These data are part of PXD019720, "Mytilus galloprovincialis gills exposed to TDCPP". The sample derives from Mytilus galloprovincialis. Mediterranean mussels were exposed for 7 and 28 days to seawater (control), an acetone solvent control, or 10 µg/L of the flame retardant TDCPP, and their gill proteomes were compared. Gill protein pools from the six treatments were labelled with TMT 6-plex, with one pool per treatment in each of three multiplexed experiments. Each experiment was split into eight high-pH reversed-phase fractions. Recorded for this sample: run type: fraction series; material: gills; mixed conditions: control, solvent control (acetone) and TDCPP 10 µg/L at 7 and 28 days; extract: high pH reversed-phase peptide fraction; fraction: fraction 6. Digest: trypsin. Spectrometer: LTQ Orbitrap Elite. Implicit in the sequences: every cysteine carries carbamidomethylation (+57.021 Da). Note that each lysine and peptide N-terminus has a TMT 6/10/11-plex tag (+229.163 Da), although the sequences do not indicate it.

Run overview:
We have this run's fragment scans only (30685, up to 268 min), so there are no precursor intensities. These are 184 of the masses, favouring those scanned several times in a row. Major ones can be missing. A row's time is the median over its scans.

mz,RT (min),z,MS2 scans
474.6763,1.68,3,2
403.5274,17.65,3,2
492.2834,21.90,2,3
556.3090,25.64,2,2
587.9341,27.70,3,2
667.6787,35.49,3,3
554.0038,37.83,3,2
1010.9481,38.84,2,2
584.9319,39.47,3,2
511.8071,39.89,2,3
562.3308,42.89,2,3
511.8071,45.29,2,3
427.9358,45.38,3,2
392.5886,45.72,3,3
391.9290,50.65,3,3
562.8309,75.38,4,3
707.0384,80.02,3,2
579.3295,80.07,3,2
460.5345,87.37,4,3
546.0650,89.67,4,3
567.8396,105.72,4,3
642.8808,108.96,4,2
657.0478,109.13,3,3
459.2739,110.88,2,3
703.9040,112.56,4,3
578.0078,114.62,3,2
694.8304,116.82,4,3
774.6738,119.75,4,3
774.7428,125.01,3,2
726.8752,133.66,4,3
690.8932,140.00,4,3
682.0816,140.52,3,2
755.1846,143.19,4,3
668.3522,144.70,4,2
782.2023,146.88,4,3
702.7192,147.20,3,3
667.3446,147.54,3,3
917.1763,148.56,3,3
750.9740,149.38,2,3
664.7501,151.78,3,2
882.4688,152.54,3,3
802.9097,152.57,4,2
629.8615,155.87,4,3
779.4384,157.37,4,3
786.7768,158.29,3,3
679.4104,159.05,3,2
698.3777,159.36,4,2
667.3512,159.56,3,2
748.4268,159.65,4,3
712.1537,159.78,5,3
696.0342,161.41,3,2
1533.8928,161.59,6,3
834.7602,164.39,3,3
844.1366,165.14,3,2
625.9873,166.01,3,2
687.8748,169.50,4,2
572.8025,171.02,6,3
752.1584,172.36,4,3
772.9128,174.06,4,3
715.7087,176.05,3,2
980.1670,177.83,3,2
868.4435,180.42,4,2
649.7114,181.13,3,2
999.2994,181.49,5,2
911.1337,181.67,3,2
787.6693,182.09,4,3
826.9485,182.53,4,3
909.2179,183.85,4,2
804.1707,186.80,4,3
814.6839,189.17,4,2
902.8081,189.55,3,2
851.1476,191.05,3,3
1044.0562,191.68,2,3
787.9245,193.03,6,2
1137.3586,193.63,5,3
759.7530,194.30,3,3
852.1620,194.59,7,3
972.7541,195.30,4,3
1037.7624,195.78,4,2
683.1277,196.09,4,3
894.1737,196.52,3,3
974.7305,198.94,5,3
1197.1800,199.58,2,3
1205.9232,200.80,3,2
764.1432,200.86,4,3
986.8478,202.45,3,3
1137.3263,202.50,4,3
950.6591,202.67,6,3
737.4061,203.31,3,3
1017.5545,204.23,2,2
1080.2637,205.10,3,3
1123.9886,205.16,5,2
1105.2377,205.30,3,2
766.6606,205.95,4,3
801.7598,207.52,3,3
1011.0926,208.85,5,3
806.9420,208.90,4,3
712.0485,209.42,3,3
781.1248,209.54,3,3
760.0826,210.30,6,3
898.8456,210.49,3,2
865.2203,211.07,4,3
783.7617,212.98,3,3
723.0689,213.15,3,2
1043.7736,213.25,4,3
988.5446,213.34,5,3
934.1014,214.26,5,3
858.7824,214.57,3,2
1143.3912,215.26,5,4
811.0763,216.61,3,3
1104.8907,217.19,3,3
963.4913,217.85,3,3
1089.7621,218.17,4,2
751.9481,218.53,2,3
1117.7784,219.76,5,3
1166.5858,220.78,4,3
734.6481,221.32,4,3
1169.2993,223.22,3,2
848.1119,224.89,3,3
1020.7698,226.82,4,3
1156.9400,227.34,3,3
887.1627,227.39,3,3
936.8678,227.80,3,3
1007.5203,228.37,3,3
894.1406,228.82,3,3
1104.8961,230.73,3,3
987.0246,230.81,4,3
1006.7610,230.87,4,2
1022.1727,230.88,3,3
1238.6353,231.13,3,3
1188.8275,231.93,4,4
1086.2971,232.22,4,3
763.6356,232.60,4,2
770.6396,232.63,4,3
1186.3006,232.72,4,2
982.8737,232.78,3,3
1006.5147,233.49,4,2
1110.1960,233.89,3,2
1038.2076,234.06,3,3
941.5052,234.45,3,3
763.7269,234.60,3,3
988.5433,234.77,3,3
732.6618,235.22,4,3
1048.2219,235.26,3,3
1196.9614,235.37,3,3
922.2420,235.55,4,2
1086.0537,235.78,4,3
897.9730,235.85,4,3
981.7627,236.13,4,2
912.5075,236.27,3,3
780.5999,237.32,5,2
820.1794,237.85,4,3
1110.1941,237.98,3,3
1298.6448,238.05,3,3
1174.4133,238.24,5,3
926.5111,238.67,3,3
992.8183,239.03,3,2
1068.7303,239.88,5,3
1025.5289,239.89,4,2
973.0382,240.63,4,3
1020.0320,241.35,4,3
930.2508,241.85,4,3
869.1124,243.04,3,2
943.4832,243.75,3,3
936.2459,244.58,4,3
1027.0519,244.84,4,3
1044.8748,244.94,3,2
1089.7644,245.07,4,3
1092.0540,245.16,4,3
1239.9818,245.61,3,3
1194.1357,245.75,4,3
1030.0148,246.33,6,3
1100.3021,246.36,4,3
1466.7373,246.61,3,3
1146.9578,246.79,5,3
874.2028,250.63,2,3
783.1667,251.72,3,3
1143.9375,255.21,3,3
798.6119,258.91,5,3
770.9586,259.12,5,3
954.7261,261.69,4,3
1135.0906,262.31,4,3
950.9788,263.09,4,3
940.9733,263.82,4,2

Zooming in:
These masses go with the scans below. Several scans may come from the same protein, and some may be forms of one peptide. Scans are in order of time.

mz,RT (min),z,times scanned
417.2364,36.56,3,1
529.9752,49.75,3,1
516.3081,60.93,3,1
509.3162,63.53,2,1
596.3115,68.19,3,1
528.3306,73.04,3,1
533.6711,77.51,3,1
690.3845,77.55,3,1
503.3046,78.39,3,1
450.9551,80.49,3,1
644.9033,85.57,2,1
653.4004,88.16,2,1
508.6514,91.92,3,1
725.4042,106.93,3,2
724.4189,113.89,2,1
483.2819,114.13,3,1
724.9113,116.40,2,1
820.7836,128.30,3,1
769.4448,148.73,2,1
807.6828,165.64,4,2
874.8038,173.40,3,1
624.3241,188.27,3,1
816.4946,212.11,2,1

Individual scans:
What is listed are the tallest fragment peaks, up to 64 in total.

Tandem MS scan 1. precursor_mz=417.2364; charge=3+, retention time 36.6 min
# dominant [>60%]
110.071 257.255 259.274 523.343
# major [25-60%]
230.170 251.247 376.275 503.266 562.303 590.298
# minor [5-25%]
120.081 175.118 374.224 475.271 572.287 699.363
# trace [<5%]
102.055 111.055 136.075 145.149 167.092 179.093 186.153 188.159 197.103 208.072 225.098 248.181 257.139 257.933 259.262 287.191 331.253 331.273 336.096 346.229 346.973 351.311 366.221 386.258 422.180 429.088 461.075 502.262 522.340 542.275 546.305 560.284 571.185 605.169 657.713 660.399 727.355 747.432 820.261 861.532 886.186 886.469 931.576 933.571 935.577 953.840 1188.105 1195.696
Leading candidate: GSESHFK
Match probability: 99%
Annotation:
  102.055 E immonium
  110.071 H immonium
  120.081 F immonium
  197.103 int. SH-28
  225.098 int. SH
  230.170 whole tag
  287.191 b1
  346.229 a2
  374.224 b2
  376.275 y1
  475.271 a3
  503.266 b3
  523.343 y2
  562.303 a4
  572.287 b4-18
  590.298 b4
  660.399 y3
  699.363 a5
  727.355 b5
  747.432 y4

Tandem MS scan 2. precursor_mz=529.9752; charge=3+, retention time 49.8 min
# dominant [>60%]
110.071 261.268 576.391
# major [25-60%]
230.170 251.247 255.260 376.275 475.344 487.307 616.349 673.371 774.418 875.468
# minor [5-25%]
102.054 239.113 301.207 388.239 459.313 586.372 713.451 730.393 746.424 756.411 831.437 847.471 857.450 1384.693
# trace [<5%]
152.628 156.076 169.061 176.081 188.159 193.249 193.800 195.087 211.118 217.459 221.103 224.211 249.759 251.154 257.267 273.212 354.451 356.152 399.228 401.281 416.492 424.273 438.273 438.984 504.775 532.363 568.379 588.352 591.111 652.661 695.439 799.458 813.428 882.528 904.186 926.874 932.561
Leading candidate: ASVEGTTHTVK
Match probability: 99%
Annotation:
  102.054 E immonium
  110.071 H immonium
  211.118 int. TH-28
  221.103 int. TH-18
  230.170 whole tag
  239.113 int. TH
  273.212 a1
  301.207 b1
  376.275 y1
  388.239 b2
  459.313 a3
  475.344 y2
  487.307 b3
  576.391 y3
  588.352 a4
  616.349 b4
  673.371 b5
  695.439 y4-18
  713.451 y4
  746.424 a6
  756.411 b6-18
  774.418 b6
  847.471 a7
  857.450 b7-18
  875.468 b7

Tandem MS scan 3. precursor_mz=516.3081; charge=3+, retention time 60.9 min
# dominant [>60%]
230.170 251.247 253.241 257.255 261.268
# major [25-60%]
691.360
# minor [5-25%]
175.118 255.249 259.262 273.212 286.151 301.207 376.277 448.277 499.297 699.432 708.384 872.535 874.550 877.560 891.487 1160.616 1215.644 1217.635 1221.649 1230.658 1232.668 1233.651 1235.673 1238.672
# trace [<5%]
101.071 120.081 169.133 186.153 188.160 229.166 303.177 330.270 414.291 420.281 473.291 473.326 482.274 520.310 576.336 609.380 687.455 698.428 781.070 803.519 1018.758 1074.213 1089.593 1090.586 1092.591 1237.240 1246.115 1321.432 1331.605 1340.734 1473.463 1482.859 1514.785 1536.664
Leading candidate: AFQDKPVQR
Match probability: 99%
Annotation:
  101.071 Q immonium
  120.081 F immonium
  175.118 y1
  230.170 whole tag
  273.212 a1
  286.151 y2-17
  301.207 b1
  303.177 y2
  420.281 a2
  448.277 b2
  482.274 y4-17
  499.297 y4
  576.336 b3
  691.360 b4

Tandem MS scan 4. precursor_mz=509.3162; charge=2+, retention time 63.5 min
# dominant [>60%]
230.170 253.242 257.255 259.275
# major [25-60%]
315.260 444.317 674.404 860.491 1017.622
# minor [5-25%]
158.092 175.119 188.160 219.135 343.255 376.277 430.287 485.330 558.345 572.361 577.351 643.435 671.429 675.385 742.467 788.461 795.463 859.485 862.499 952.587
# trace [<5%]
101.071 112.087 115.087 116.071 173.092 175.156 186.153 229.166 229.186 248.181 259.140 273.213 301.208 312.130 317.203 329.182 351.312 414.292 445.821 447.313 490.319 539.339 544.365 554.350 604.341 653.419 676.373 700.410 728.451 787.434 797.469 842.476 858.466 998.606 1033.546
Leading candidate: LAASVATR
Match probability: 99%
Annotation:
  112.087 R-17 immonium
  158.092 y1-17
  175.119 y1
  230.170 whole tag
  259.140 y2-17
  315.260 a1
  343.255 b1
  414.292 b2
  485.330 b3
  544.365 a4
  554.350 b4-18
  572.361 b4
  604.341 y6
  643.435 a5
  653.419 b5-18
  671.429 b5
  675.385 y7
  742.467 b6
  1017.622 parent

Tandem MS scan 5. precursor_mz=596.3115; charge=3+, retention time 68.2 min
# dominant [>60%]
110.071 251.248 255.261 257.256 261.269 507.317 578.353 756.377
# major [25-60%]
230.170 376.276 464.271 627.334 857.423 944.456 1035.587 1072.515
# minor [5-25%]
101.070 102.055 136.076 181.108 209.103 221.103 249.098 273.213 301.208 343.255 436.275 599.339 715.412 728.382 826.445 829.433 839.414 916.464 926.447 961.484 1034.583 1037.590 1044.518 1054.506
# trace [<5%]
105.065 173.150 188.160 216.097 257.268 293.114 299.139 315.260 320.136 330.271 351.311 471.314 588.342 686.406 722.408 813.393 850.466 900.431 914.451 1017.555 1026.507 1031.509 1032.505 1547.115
Leading candidate: AYYETSQHAMK
Match probability: 99%
Annotation:
  101.070 Q immonium
  102.055 E immonium
  110.071 H immonium
  136.076 Y immonium
  181.108 int. HA-28
  209.103 int. HA
  216.097 int. SQ
  230.170 whole tag
  273.213 a1
  293.114 int. YE
  301.208 b1
  376.276 y1
  436.275 a2
  464.271 b2
  507.317 y2
  578.353 y3
  599.339 a3
  627.334 b3
  715.412 y4
  728.382 a4
  756.377 b4
  826.445 y5-17
  829.433 a5
  839.414 b5-18
  857.423 b5
  916.464 a6
  926.447 b6-18
  944.456 b6
  1044.518 a7
  1054.506 b7-18
  1072.515 b7

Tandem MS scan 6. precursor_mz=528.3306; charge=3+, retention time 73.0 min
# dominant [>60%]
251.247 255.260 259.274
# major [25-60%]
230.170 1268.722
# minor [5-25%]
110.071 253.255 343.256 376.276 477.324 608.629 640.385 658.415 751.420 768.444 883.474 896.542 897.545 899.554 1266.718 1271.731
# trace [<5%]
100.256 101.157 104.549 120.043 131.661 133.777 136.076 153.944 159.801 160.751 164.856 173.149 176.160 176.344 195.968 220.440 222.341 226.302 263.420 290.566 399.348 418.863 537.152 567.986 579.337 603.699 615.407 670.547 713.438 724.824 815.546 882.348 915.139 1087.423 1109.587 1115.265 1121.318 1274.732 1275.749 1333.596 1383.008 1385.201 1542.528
Leading candidate: LKDQYTK
Match probability: 90%
Annotation:
  136.076 Y immonium
  230.170 whole tag
  343.256 b1
  376.276 y1
  477.324 y2
  640.385 y3
  751.420 y4-17
  768.444 y4
  815.546 b3
  883.474 y5

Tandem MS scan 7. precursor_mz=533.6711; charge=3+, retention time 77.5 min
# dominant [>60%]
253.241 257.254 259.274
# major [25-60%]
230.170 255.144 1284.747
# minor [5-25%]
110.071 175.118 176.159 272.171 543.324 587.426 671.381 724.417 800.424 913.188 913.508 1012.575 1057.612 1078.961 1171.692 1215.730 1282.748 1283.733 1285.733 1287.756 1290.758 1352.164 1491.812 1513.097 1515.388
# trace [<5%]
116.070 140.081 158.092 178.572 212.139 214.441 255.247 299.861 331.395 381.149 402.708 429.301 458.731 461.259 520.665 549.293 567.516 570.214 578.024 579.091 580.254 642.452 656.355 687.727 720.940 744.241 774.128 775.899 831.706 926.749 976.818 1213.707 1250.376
Leading candidate: KVIEQTGIPR
Match probability: 99%
Annotation:
  158.092 y1-17
  175.118 y1
  230.170 whole tag
  255.144 y2-17
  272.171 y2
  543.324 y5
  587.426 b1
  671.381 y6
  800.424 y7
  913.508 y8
  1012.575 y9

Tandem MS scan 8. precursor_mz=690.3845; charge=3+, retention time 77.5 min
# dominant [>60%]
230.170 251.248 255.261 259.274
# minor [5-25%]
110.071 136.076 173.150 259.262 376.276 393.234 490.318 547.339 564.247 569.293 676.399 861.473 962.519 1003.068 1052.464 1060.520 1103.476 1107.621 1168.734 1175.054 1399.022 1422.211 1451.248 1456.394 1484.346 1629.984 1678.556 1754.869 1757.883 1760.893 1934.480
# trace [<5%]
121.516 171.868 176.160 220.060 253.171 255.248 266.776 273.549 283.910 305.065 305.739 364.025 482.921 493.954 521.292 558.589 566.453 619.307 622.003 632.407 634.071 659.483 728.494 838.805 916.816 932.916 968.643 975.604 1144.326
Leading candidate: YQNKDTWQGNK
Match probability: 90%
Annotation:
  136.076 Y immonium
  230.170 whole tag
  376.276 y1
  393.234 b1
  490.318 y2
  521.292 b2
  547.339 y3
  861.473 y5
  962.519 y6
  1060.520 y7-17
  1107.621 b5

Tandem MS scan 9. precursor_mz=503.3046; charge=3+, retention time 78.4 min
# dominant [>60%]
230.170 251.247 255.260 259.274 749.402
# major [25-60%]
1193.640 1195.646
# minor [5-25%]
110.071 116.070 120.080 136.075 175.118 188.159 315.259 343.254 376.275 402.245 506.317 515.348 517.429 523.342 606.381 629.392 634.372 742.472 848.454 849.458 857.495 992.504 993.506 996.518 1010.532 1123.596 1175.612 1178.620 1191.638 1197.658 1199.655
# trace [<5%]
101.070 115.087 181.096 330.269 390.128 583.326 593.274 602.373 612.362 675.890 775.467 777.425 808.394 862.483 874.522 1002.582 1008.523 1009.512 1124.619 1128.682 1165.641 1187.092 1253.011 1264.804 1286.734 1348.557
Leading candidate: IYQDINRK
Match probability: 99%
Annotation:
  101.070 Q immonium
  136.075 Y immonium
  230.170 whole tag
  315.259 a1
  343.254 b1
  376.275 y1
  506.317 b2
  515.348 y2-17
  583.326 y7^2+
  606.381 a3
  629.392 y3-17
  634.372 b3
  742.472 y4-17
  749.402 b4
  857.495 y5-17
  862.483 b5
  874.522 y5
  1002.582 y6
  1165.641 y7

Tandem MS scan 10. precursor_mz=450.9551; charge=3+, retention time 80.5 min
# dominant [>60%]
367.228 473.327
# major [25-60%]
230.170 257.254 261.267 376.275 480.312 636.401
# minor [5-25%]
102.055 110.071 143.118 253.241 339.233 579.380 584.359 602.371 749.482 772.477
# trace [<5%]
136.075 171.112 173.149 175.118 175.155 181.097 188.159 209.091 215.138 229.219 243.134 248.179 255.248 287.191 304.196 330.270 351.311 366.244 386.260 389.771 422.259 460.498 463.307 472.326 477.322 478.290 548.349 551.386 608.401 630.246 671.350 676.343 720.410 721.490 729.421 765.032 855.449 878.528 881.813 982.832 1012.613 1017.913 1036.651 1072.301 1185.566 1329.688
Leading candidate: HIVGLEPK
Match probability: 99%
Annotation:
  102.055 E immonium
  110.071 H immonium
  143.118 int. GL-28
  171.112 int. GL
  215.138 int. LE-28
  230.170 whole tag
  243.134 int. LE
  339.233 a1
  366.244 b5-18^2+
  367.228 b1
  376.275 y1
  473.327 y2
  480.312 b2
  551.386 a3
  579.380 b3
  584.359 y3-18
  602.371 y3
  636.401 b4
  721.490 a5
  749.482 b5
  772.477 y5
  878.528 b6

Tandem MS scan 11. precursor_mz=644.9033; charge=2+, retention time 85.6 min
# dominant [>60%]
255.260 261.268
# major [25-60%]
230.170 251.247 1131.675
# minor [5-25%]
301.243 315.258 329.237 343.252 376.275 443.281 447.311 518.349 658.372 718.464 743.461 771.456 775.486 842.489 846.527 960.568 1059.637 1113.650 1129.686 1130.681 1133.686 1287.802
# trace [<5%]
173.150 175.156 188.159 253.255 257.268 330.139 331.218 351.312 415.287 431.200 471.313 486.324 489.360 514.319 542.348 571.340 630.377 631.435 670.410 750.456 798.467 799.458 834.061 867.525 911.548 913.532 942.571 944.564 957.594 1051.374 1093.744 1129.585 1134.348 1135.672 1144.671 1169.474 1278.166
Leading candidate: VNAGSLAAK
Match probability: 99%
Annotation:
  230.170 whole tag
  301.243 a1
  329.237 b1
  330.139 int. NAGS
  376.275 y1
  415.287 a2
  443.281 b2
  447.311 y2
  486.324 a3
  514.319 b3
  518.349 y3
  571.340 b4
  630.377 a5
  631.435 y4
  658.372 b5
  718.464 y5
  743.461 a6
  771.456 b6
  775.486 y6
  842.489 b7
  846.527 y7
  913.532 b8
  960.568 y8

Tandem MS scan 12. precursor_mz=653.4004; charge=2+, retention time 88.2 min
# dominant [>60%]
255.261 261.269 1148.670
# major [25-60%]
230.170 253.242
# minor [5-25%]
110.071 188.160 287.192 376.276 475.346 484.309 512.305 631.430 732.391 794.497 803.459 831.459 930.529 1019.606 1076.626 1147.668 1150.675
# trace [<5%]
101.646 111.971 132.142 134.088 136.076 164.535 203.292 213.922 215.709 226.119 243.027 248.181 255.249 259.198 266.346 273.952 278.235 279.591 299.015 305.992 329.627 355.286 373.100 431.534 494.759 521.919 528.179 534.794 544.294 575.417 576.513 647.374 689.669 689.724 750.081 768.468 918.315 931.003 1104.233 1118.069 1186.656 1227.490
Leading candidate: GPGAYGVVK
Match probability: 99%
Annotation:
  136.076 Y immonium
  230.170 whole tag
  259.198 a1
  287.192 b1
  376.276 y1
  475.346 y2
  484.309 a4
  512.305 b4
  631.430 y4
  732.391 b6
  794.497 y5
  803.459 a7
  831.459 b7
  930.529 b8
  1019.606 y8

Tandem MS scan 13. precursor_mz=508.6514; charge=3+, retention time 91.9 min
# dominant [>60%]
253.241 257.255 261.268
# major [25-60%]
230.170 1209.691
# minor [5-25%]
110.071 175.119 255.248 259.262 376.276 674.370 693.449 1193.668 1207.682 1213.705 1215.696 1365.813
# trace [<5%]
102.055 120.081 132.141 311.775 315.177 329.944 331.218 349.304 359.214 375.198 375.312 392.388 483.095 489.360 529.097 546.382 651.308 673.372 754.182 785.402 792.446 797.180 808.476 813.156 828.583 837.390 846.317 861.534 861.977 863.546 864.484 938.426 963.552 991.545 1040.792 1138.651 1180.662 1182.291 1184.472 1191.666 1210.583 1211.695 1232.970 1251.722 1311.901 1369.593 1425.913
Leading candidate: EKDFGIK
Match probability: 90%
Annotation:
  102.055 E immonium
  120.081 F immonium
  230.170 whole tag
  331.218 a1
  359.214 b1
  376.276 y1
  489.360 y2
  546.382 y3
  693.449 y4
  808.476 y5

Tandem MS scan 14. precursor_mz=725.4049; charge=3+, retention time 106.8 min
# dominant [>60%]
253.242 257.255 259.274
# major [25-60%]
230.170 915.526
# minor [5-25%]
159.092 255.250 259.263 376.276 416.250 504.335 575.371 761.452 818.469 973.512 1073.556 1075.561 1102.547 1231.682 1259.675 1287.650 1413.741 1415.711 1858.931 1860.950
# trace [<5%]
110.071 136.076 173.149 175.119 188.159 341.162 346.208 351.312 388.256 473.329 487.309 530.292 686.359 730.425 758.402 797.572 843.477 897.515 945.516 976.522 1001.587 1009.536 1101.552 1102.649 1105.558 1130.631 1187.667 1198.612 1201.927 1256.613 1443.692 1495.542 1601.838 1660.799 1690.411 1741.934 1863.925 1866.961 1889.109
Leading candidate: WNKNEEPGWAQK
Match probability: 99%
Annotation:
  159.092 W immonium
  230.170 whole tag
  341.162 int. PGW
  376.276 y1
  388.256 a1
  416.250 b1
  487.309 y2-17
  504.335 y2
  530.292 b2
  575.371 y3
  761.452 y4
  818.469 y5
  915.526 y6
  1001.587 b4
  1130.631 b5
  1231.682 a6
  1259.675 b6
  1287.650 y9
  1413.741 b8
  1741.934 y11-17

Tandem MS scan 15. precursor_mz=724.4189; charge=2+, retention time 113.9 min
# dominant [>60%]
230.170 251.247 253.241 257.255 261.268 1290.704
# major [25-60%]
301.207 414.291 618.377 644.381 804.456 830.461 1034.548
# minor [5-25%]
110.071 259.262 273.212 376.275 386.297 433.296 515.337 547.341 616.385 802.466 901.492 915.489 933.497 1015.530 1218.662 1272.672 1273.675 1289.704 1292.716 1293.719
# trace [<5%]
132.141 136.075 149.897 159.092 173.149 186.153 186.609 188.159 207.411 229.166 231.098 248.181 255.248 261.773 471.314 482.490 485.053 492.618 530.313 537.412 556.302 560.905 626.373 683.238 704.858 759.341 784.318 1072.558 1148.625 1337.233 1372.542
Leading candidate: AITEWANGK
Match probability: 99%
Annotation:
  159.092 W immonium
  230.170 whole tag
  273.212 a1
  301.207 b1
  376.275 y1
  386.297 a2
  414.291 b2
  433.296 y2
  515.337 b3
  530.313 y3-17
  547.341 y3
  616.385 a4
  618.377 y4
  626.373 b4-18
  644.381 b4
  802.466 a5
  804.456 y5
  830.461 b5
  901.492 b6
  915.489 y6-18
  933.497 y6
  1034.548 y7
  1072.558 b8

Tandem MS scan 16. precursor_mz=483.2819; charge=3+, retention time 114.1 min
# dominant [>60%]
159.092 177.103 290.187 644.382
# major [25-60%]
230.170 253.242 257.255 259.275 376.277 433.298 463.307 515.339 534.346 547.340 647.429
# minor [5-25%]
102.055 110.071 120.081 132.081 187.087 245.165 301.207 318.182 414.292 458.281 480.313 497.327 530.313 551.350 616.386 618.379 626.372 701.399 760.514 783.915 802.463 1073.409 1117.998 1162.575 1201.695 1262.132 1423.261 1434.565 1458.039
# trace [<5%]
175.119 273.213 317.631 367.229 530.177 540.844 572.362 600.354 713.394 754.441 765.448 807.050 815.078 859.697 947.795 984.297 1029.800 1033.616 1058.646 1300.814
Same neutral mass as scan 15, in a different charge state and at about the same time. Shared peaks include that scan's b1, b2, b3, b4, y1, y2, y3 and y4.
Leading candidate: AITEWANGK
Match probability: 99%
Annotation:
  102.055 E immonium
  159.092 W immonium
  230.170 whole tag
  273.213 a1
  301.207 b1
  376.277 y1
  414.292 b2
  433.298 y2
  497.327 b3-18
  515.339 b3
  530.313 y3-17
  547.340 y3
  616.386 a4
  618.379 y4
  626.372 b4-18
  644.382 b4

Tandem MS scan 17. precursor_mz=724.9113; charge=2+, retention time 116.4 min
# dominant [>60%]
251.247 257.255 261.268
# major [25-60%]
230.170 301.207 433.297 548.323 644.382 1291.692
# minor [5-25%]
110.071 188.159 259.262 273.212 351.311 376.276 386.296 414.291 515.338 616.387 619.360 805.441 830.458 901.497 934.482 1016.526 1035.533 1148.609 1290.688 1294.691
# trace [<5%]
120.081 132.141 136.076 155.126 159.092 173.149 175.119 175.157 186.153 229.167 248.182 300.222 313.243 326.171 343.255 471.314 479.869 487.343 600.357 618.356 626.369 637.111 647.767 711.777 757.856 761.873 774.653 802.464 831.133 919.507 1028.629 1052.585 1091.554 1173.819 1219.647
Compared with scan 16, this peptide measures about 0.98 Da heavier. The peaks in common include scan 16's b1, b2, b3, b4, y1 and y2. Moved by the same mass: scan 16's y3 to 548.323, y4 to 619.360.
Leading candidate: AITEWAN(+0.98)GK
Match probability: 99%
Annotation:
  159.092 W immonium
  230.170 whole tag
  273.212 a1
  301.207 b1
  376.276 y1
  386.296 a2
  414.291 b2
  433.297 y2
  487.343 a3
  515.338 b3
  548.323 y3
  616.387 a4
  619.360 y4
  626.369 b4-18
  644.382 b4
  802.464 a5
  805.441 y5
  830.458 b5
  901.497 b6
  934.482 y6
  1016.526 b7
  1035.533 y7
  1148.609 y8

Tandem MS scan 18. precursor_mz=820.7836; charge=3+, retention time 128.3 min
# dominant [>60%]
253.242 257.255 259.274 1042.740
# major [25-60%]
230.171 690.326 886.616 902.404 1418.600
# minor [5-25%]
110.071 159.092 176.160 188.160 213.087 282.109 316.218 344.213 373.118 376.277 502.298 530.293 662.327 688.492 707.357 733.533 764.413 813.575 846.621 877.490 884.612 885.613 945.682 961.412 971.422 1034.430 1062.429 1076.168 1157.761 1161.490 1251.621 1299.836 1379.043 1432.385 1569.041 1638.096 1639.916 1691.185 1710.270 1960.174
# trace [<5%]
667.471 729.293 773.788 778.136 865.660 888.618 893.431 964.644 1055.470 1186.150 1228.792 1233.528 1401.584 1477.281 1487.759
Leading candidate: NWCPDCVAADPVIKK
Match probability: 99%
Annotation:
  159.092 W immonium
  230.171 whole tag
  316.218 a1
  344.213 b1
  373.118 int. CPD
  376.277 y1
  502.298 a2
  530.293 b2
  662.327 a3
  667.471 int. PVIK
  690.326 b3
  733.533 y2
  846.621 y3
  877.490 y12-17^2+
  902.404 b5
  945.682 y4
  1034.430 a6
  1042.740 y5
  1062.429 b6
  1157.761 y6
  1161.490 b7
  1228.792 y7
  1299.836 y8
  1401.584 b10-17
  1418.600 b10

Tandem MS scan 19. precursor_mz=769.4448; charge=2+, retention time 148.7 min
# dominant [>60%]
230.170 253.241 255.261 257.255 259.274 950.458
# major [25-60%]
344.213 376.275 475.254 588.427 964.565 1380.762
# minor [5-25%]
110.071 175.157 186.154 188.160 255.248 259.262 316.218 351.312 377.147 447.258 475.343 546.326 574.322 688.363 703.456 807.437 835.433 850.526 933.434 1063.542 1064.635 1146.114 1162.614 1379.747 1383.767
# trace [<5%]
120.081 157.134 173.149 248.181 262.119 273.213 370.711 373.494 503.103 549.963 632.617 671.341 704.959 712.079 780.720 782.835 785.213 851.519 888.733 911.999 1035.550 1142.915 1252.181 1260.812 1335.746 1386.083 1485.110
Leading candidate: NMVNFDLVK
Match probability: 99%
Annotation:
  120.081 F immonium
  230.170 whole tag
  316.218 a1
  344.213 b1
  376.275 y1
  377.147 int. NFD
  447.258 a2
  475.254 b2
  475.343 y2
  546.326 a3
  574.322 b3
  588.427 y3
  671.341 b4-17
  688.363 b4
  703.456 y4
  807.437 a5
  835.433 b5
  850.526 y5
  933.434 b6-17
  950.458 b6
  964.565 y6
  1035.550 a7
  1063.542 b7
  1162.614 b8

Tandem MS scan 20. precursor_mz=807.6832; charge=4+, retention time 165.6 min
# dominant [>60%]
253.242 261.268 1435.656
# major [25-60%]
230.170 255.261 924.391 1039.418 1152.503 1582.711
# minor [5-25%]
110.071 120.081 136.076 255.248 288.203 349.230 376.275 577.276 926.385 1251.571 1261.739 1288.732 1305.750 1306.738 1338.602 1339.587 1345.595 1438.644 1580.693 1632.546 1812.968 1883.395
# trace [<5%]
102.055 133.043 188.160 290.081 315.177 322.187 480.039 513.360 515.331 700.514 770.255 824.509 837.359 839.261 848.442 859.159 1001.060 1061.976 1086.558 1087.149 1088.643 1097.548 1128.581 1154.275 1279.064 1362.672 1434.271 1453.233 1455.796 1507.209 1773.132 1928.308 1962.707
Leading candidate: KLCVEAEKFPSVLDSMECEIR
Match probability: 99%
Annotation:
  102.055 E immonium
  120.081 F immonium
  133.043 C(cam) immonium
  230.170 whole tag
  288.203 y2
  290.081 int. EC
  577.276 y4
  700.514 b2
  837.359 y6
  924.391 y7
  1039.418 y8
  1152.503 y9
  1251.571 y10
  1288.732 b7
  1338.602 y11
  1435.656 y12
  1582.711 y13

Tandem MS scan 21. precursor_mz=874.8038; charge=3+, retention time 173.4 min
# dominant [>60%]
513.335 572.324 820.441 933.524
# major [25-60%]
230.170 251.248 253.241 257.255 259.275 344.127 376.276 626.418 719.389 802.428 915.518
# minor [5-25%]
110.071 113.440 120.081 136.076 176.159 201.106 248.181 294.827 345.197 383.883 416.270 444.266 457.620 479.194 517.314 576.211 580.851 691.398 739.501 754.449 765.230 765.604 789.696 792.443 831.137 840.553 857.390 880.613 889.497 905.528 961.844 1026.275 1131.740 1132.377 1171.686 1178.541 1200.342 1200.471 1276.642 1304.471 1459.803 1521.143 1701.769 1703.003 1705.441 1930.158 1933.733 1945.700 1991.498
Leading candidate: DVQFTLPMDYSANATILHK
Match probability: 99%
Annotation:
  110.071 H immonium
  120.081 F immonium
  136.076 Y immonium
  230.170 whole tag
  344.127 int. PMD
  345.197 b1
  376.276 y1
  416.270 a2
  444.266 b2
  513.335 y2
  572.324 b3
  626.418 y3
  691.398 a4
  719.389 b4
  739.501 y4
  792.443 a5
  802.428 b5-18
  820.441 b5
  840.553 y5
  905.528 a6
  915.518 b6-18
  933.524 b6
  1276.642 b9

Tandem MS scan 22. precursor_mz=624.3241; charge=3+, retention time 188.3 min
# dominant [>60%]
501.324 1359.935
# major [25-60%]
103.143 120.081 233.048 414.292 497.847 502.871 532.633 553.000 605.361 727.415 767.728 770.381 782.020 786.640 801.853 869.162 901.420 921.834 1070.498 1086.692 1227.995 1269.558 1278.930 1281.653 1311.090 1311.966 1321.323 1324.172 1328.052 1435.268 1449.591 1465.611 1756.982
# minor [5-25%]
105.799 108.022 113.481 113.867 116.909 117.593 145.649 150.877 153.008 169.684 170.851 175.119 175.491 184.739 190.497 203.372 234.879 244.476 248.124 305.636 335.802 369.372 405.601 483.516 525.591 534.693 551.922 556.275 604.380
Leading candidate: ALSPETAAMFFSVDR
Match probability: 70%
Annotation:
  120.081 F immonium
  175.119 y1
  414.292 b2
  501.324 b3
  727.415 b5
  770.381 y6
  901.420 y7

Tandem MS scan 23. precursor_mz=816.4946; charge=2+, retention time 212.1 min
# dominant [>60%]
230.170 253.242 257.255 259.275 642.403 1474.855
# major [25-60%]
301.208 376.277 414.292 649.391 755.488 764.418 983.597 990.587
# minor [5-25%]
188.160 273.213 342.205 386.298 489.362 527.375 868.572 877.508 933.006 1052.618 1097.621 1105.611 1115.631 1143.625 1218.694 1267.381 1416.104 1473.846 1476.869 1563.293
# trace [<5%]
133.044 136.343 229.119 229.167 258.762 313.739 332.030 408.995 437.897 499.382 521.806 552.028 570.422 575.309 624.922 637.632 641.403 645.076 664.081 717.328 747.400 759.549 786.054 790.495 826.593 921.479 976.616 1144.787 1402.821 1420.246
Leading candidate: AILDLIDCIK
Match probability: 99%
Annotation:
  133.044 C(cam) immonium
  229.119 int. LD
  230.170 whole tag
  273.213 a1
  301.208 b1
  342.205 int. ILD
  376.277 y1
  386.298 a2
  414.292 b2
  489.362 y2
  499.382 a3
  527.375 b3
  642.403 b4
  649.391 y3
  755.488 b5
  764.418 y4
  868.572 b6
  877.508 y5
  983.597 b7
  990.587 y6
  1105.611 y7
  1115.631 a8
  1143.625 b8
  1218.694 y8

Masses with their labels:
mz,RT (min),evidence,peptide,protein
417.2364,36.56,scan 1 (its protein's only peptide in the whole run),GSESHFK,BolA protein (A0A8B6HJ40) (rests on one peptide)
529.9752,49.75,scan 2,ASVEGTTHTVK,Plastin-3 (A0A8B6C763)
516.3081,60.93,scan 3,AFQDKPVQR,ODAD1 central coiled coil region domain-containing protein (A0A8B6CX54)
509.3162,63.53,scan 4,LAASVATR,Dynein axonemal assembly factor 5 TPR repeats domain-containing protein (A0A8B6HS34)
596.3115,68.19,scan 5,AYYETSQHAMK,ODAD1 central coiled coil region domain-containing protein (A0A8B6CX54)
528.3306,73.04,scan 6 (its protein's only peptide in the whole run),LKDQYTK,Uncharacterized protein (A0A8B6EJH0) (rests on one peptide)
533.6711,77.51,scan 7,KVIEQTGIPR,Eukaryotic translation initiation factor 3 subunit C (A0A8B6D4L3)
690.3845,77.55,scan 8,YQNKDTWQGNK,Eukaryotic translation initiation factor 3 subunit C (A0A8B6D4L3)
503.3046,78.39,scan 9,IYQDINRK,ODAD1 central coiled coil region domain-containing protein (A0A8B6CX54)
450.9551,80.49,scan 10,HIVGLEPK,N-acetyl-D-glucosamine kinase (A0A8B6CSN9)
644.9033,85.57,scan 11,VNAGSLAAK,LIM domain-binding protein 3 (A0A8B6FJF6)
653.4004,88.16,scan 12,GPGAYGVVK,Dynein axonemal assembly factor 5 TPR repeats domain-containing protein (A0A8B6HS34)
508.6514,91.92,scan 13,EKDFGIK,Plastin-3 (A0A8B6C763)
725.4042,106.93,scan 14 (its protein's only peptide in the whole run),WNKNEEPGWAQK,HSac2 domain-containing protein (A0A8B6HL43) (rests on one peptide)
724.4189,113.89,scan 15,AITEWANGK,Plastin-3 (A0A8B6C763)
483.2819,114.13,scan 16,AITEWANGK,Plastin-3 (A0A8B6C763)
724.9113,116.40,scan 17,AITEWAN(+0.98)GK,Plastin-3 (A0A8B6C763)
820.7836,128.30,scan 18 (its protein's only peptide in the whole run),NWCPDCVAADPVIKK,Thioredoxin domain-containing protein 17 (A0A8B6C797) (rests on one peptide)
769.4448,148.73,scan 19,NMVNFDLVK,Plastin-3 (A0A8B6C763)
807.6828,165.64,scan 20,KLCVEAEKFPSVLDSMECEIR,ODAD1 central coiled coil region domain-containing protein (A0A8B6CX54)
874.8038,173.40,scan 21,DVQFTLPMDYSANATILHK,N-acetyl-D-glucosamine kinase (A0A8B6CSN9)
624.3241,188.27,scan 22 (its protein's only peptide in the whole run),ALSPETAAMFFSVDR (uncertain),"Alanine--tRNA ligase (A0A8B6C9A5), if the peptide is right (rests on one peptide)"
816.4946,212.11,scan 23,AILDLIDCIK,Plastin-3 (A0A8B6C763)

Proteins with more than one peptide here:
- Scans 2, 13, 15, 16, 17, 19 and 23: 5 peptides of Plastin-3 (MGAL_10B016256, A0A8B6C763). These scans cover residues 83-89, 109-119, 512-520, 543-552 and 554-562 of its 623 residues.
- Scans 3, 5, 9 and 20: 4 peptides of ODAD1 central coiled coil region domain-containing protein (MGAL_10B011298, A0A8B6CX54). These scans cover residues 33-43, 77-85 and 179-206 of its 566 residues.
- Scans 4 and 12: 2 peptides of Dynein axonemal assembly factor 5 TPR repeats domain-containing protein (MGAL_10B021926, A0A8B6HS34). These scans cover residues 279-286 and 495-503 of its 677 residues.
- Scans 7 and 8: 2 peptides of Eukaryotic translation initiation factor 3 subunit C (MGAL_10B020145, A0A8B6D4L3). These scans cover residues 93-102 and 874-884 of its 907 residues.
- Scans 10 and 21: 2 peptides of N-acetyl-D-glucosamine kinase (MGAL_10B071973, A0A8B6CSN9). These scans cover residues 248-255 and 320-338 of its 341 residues.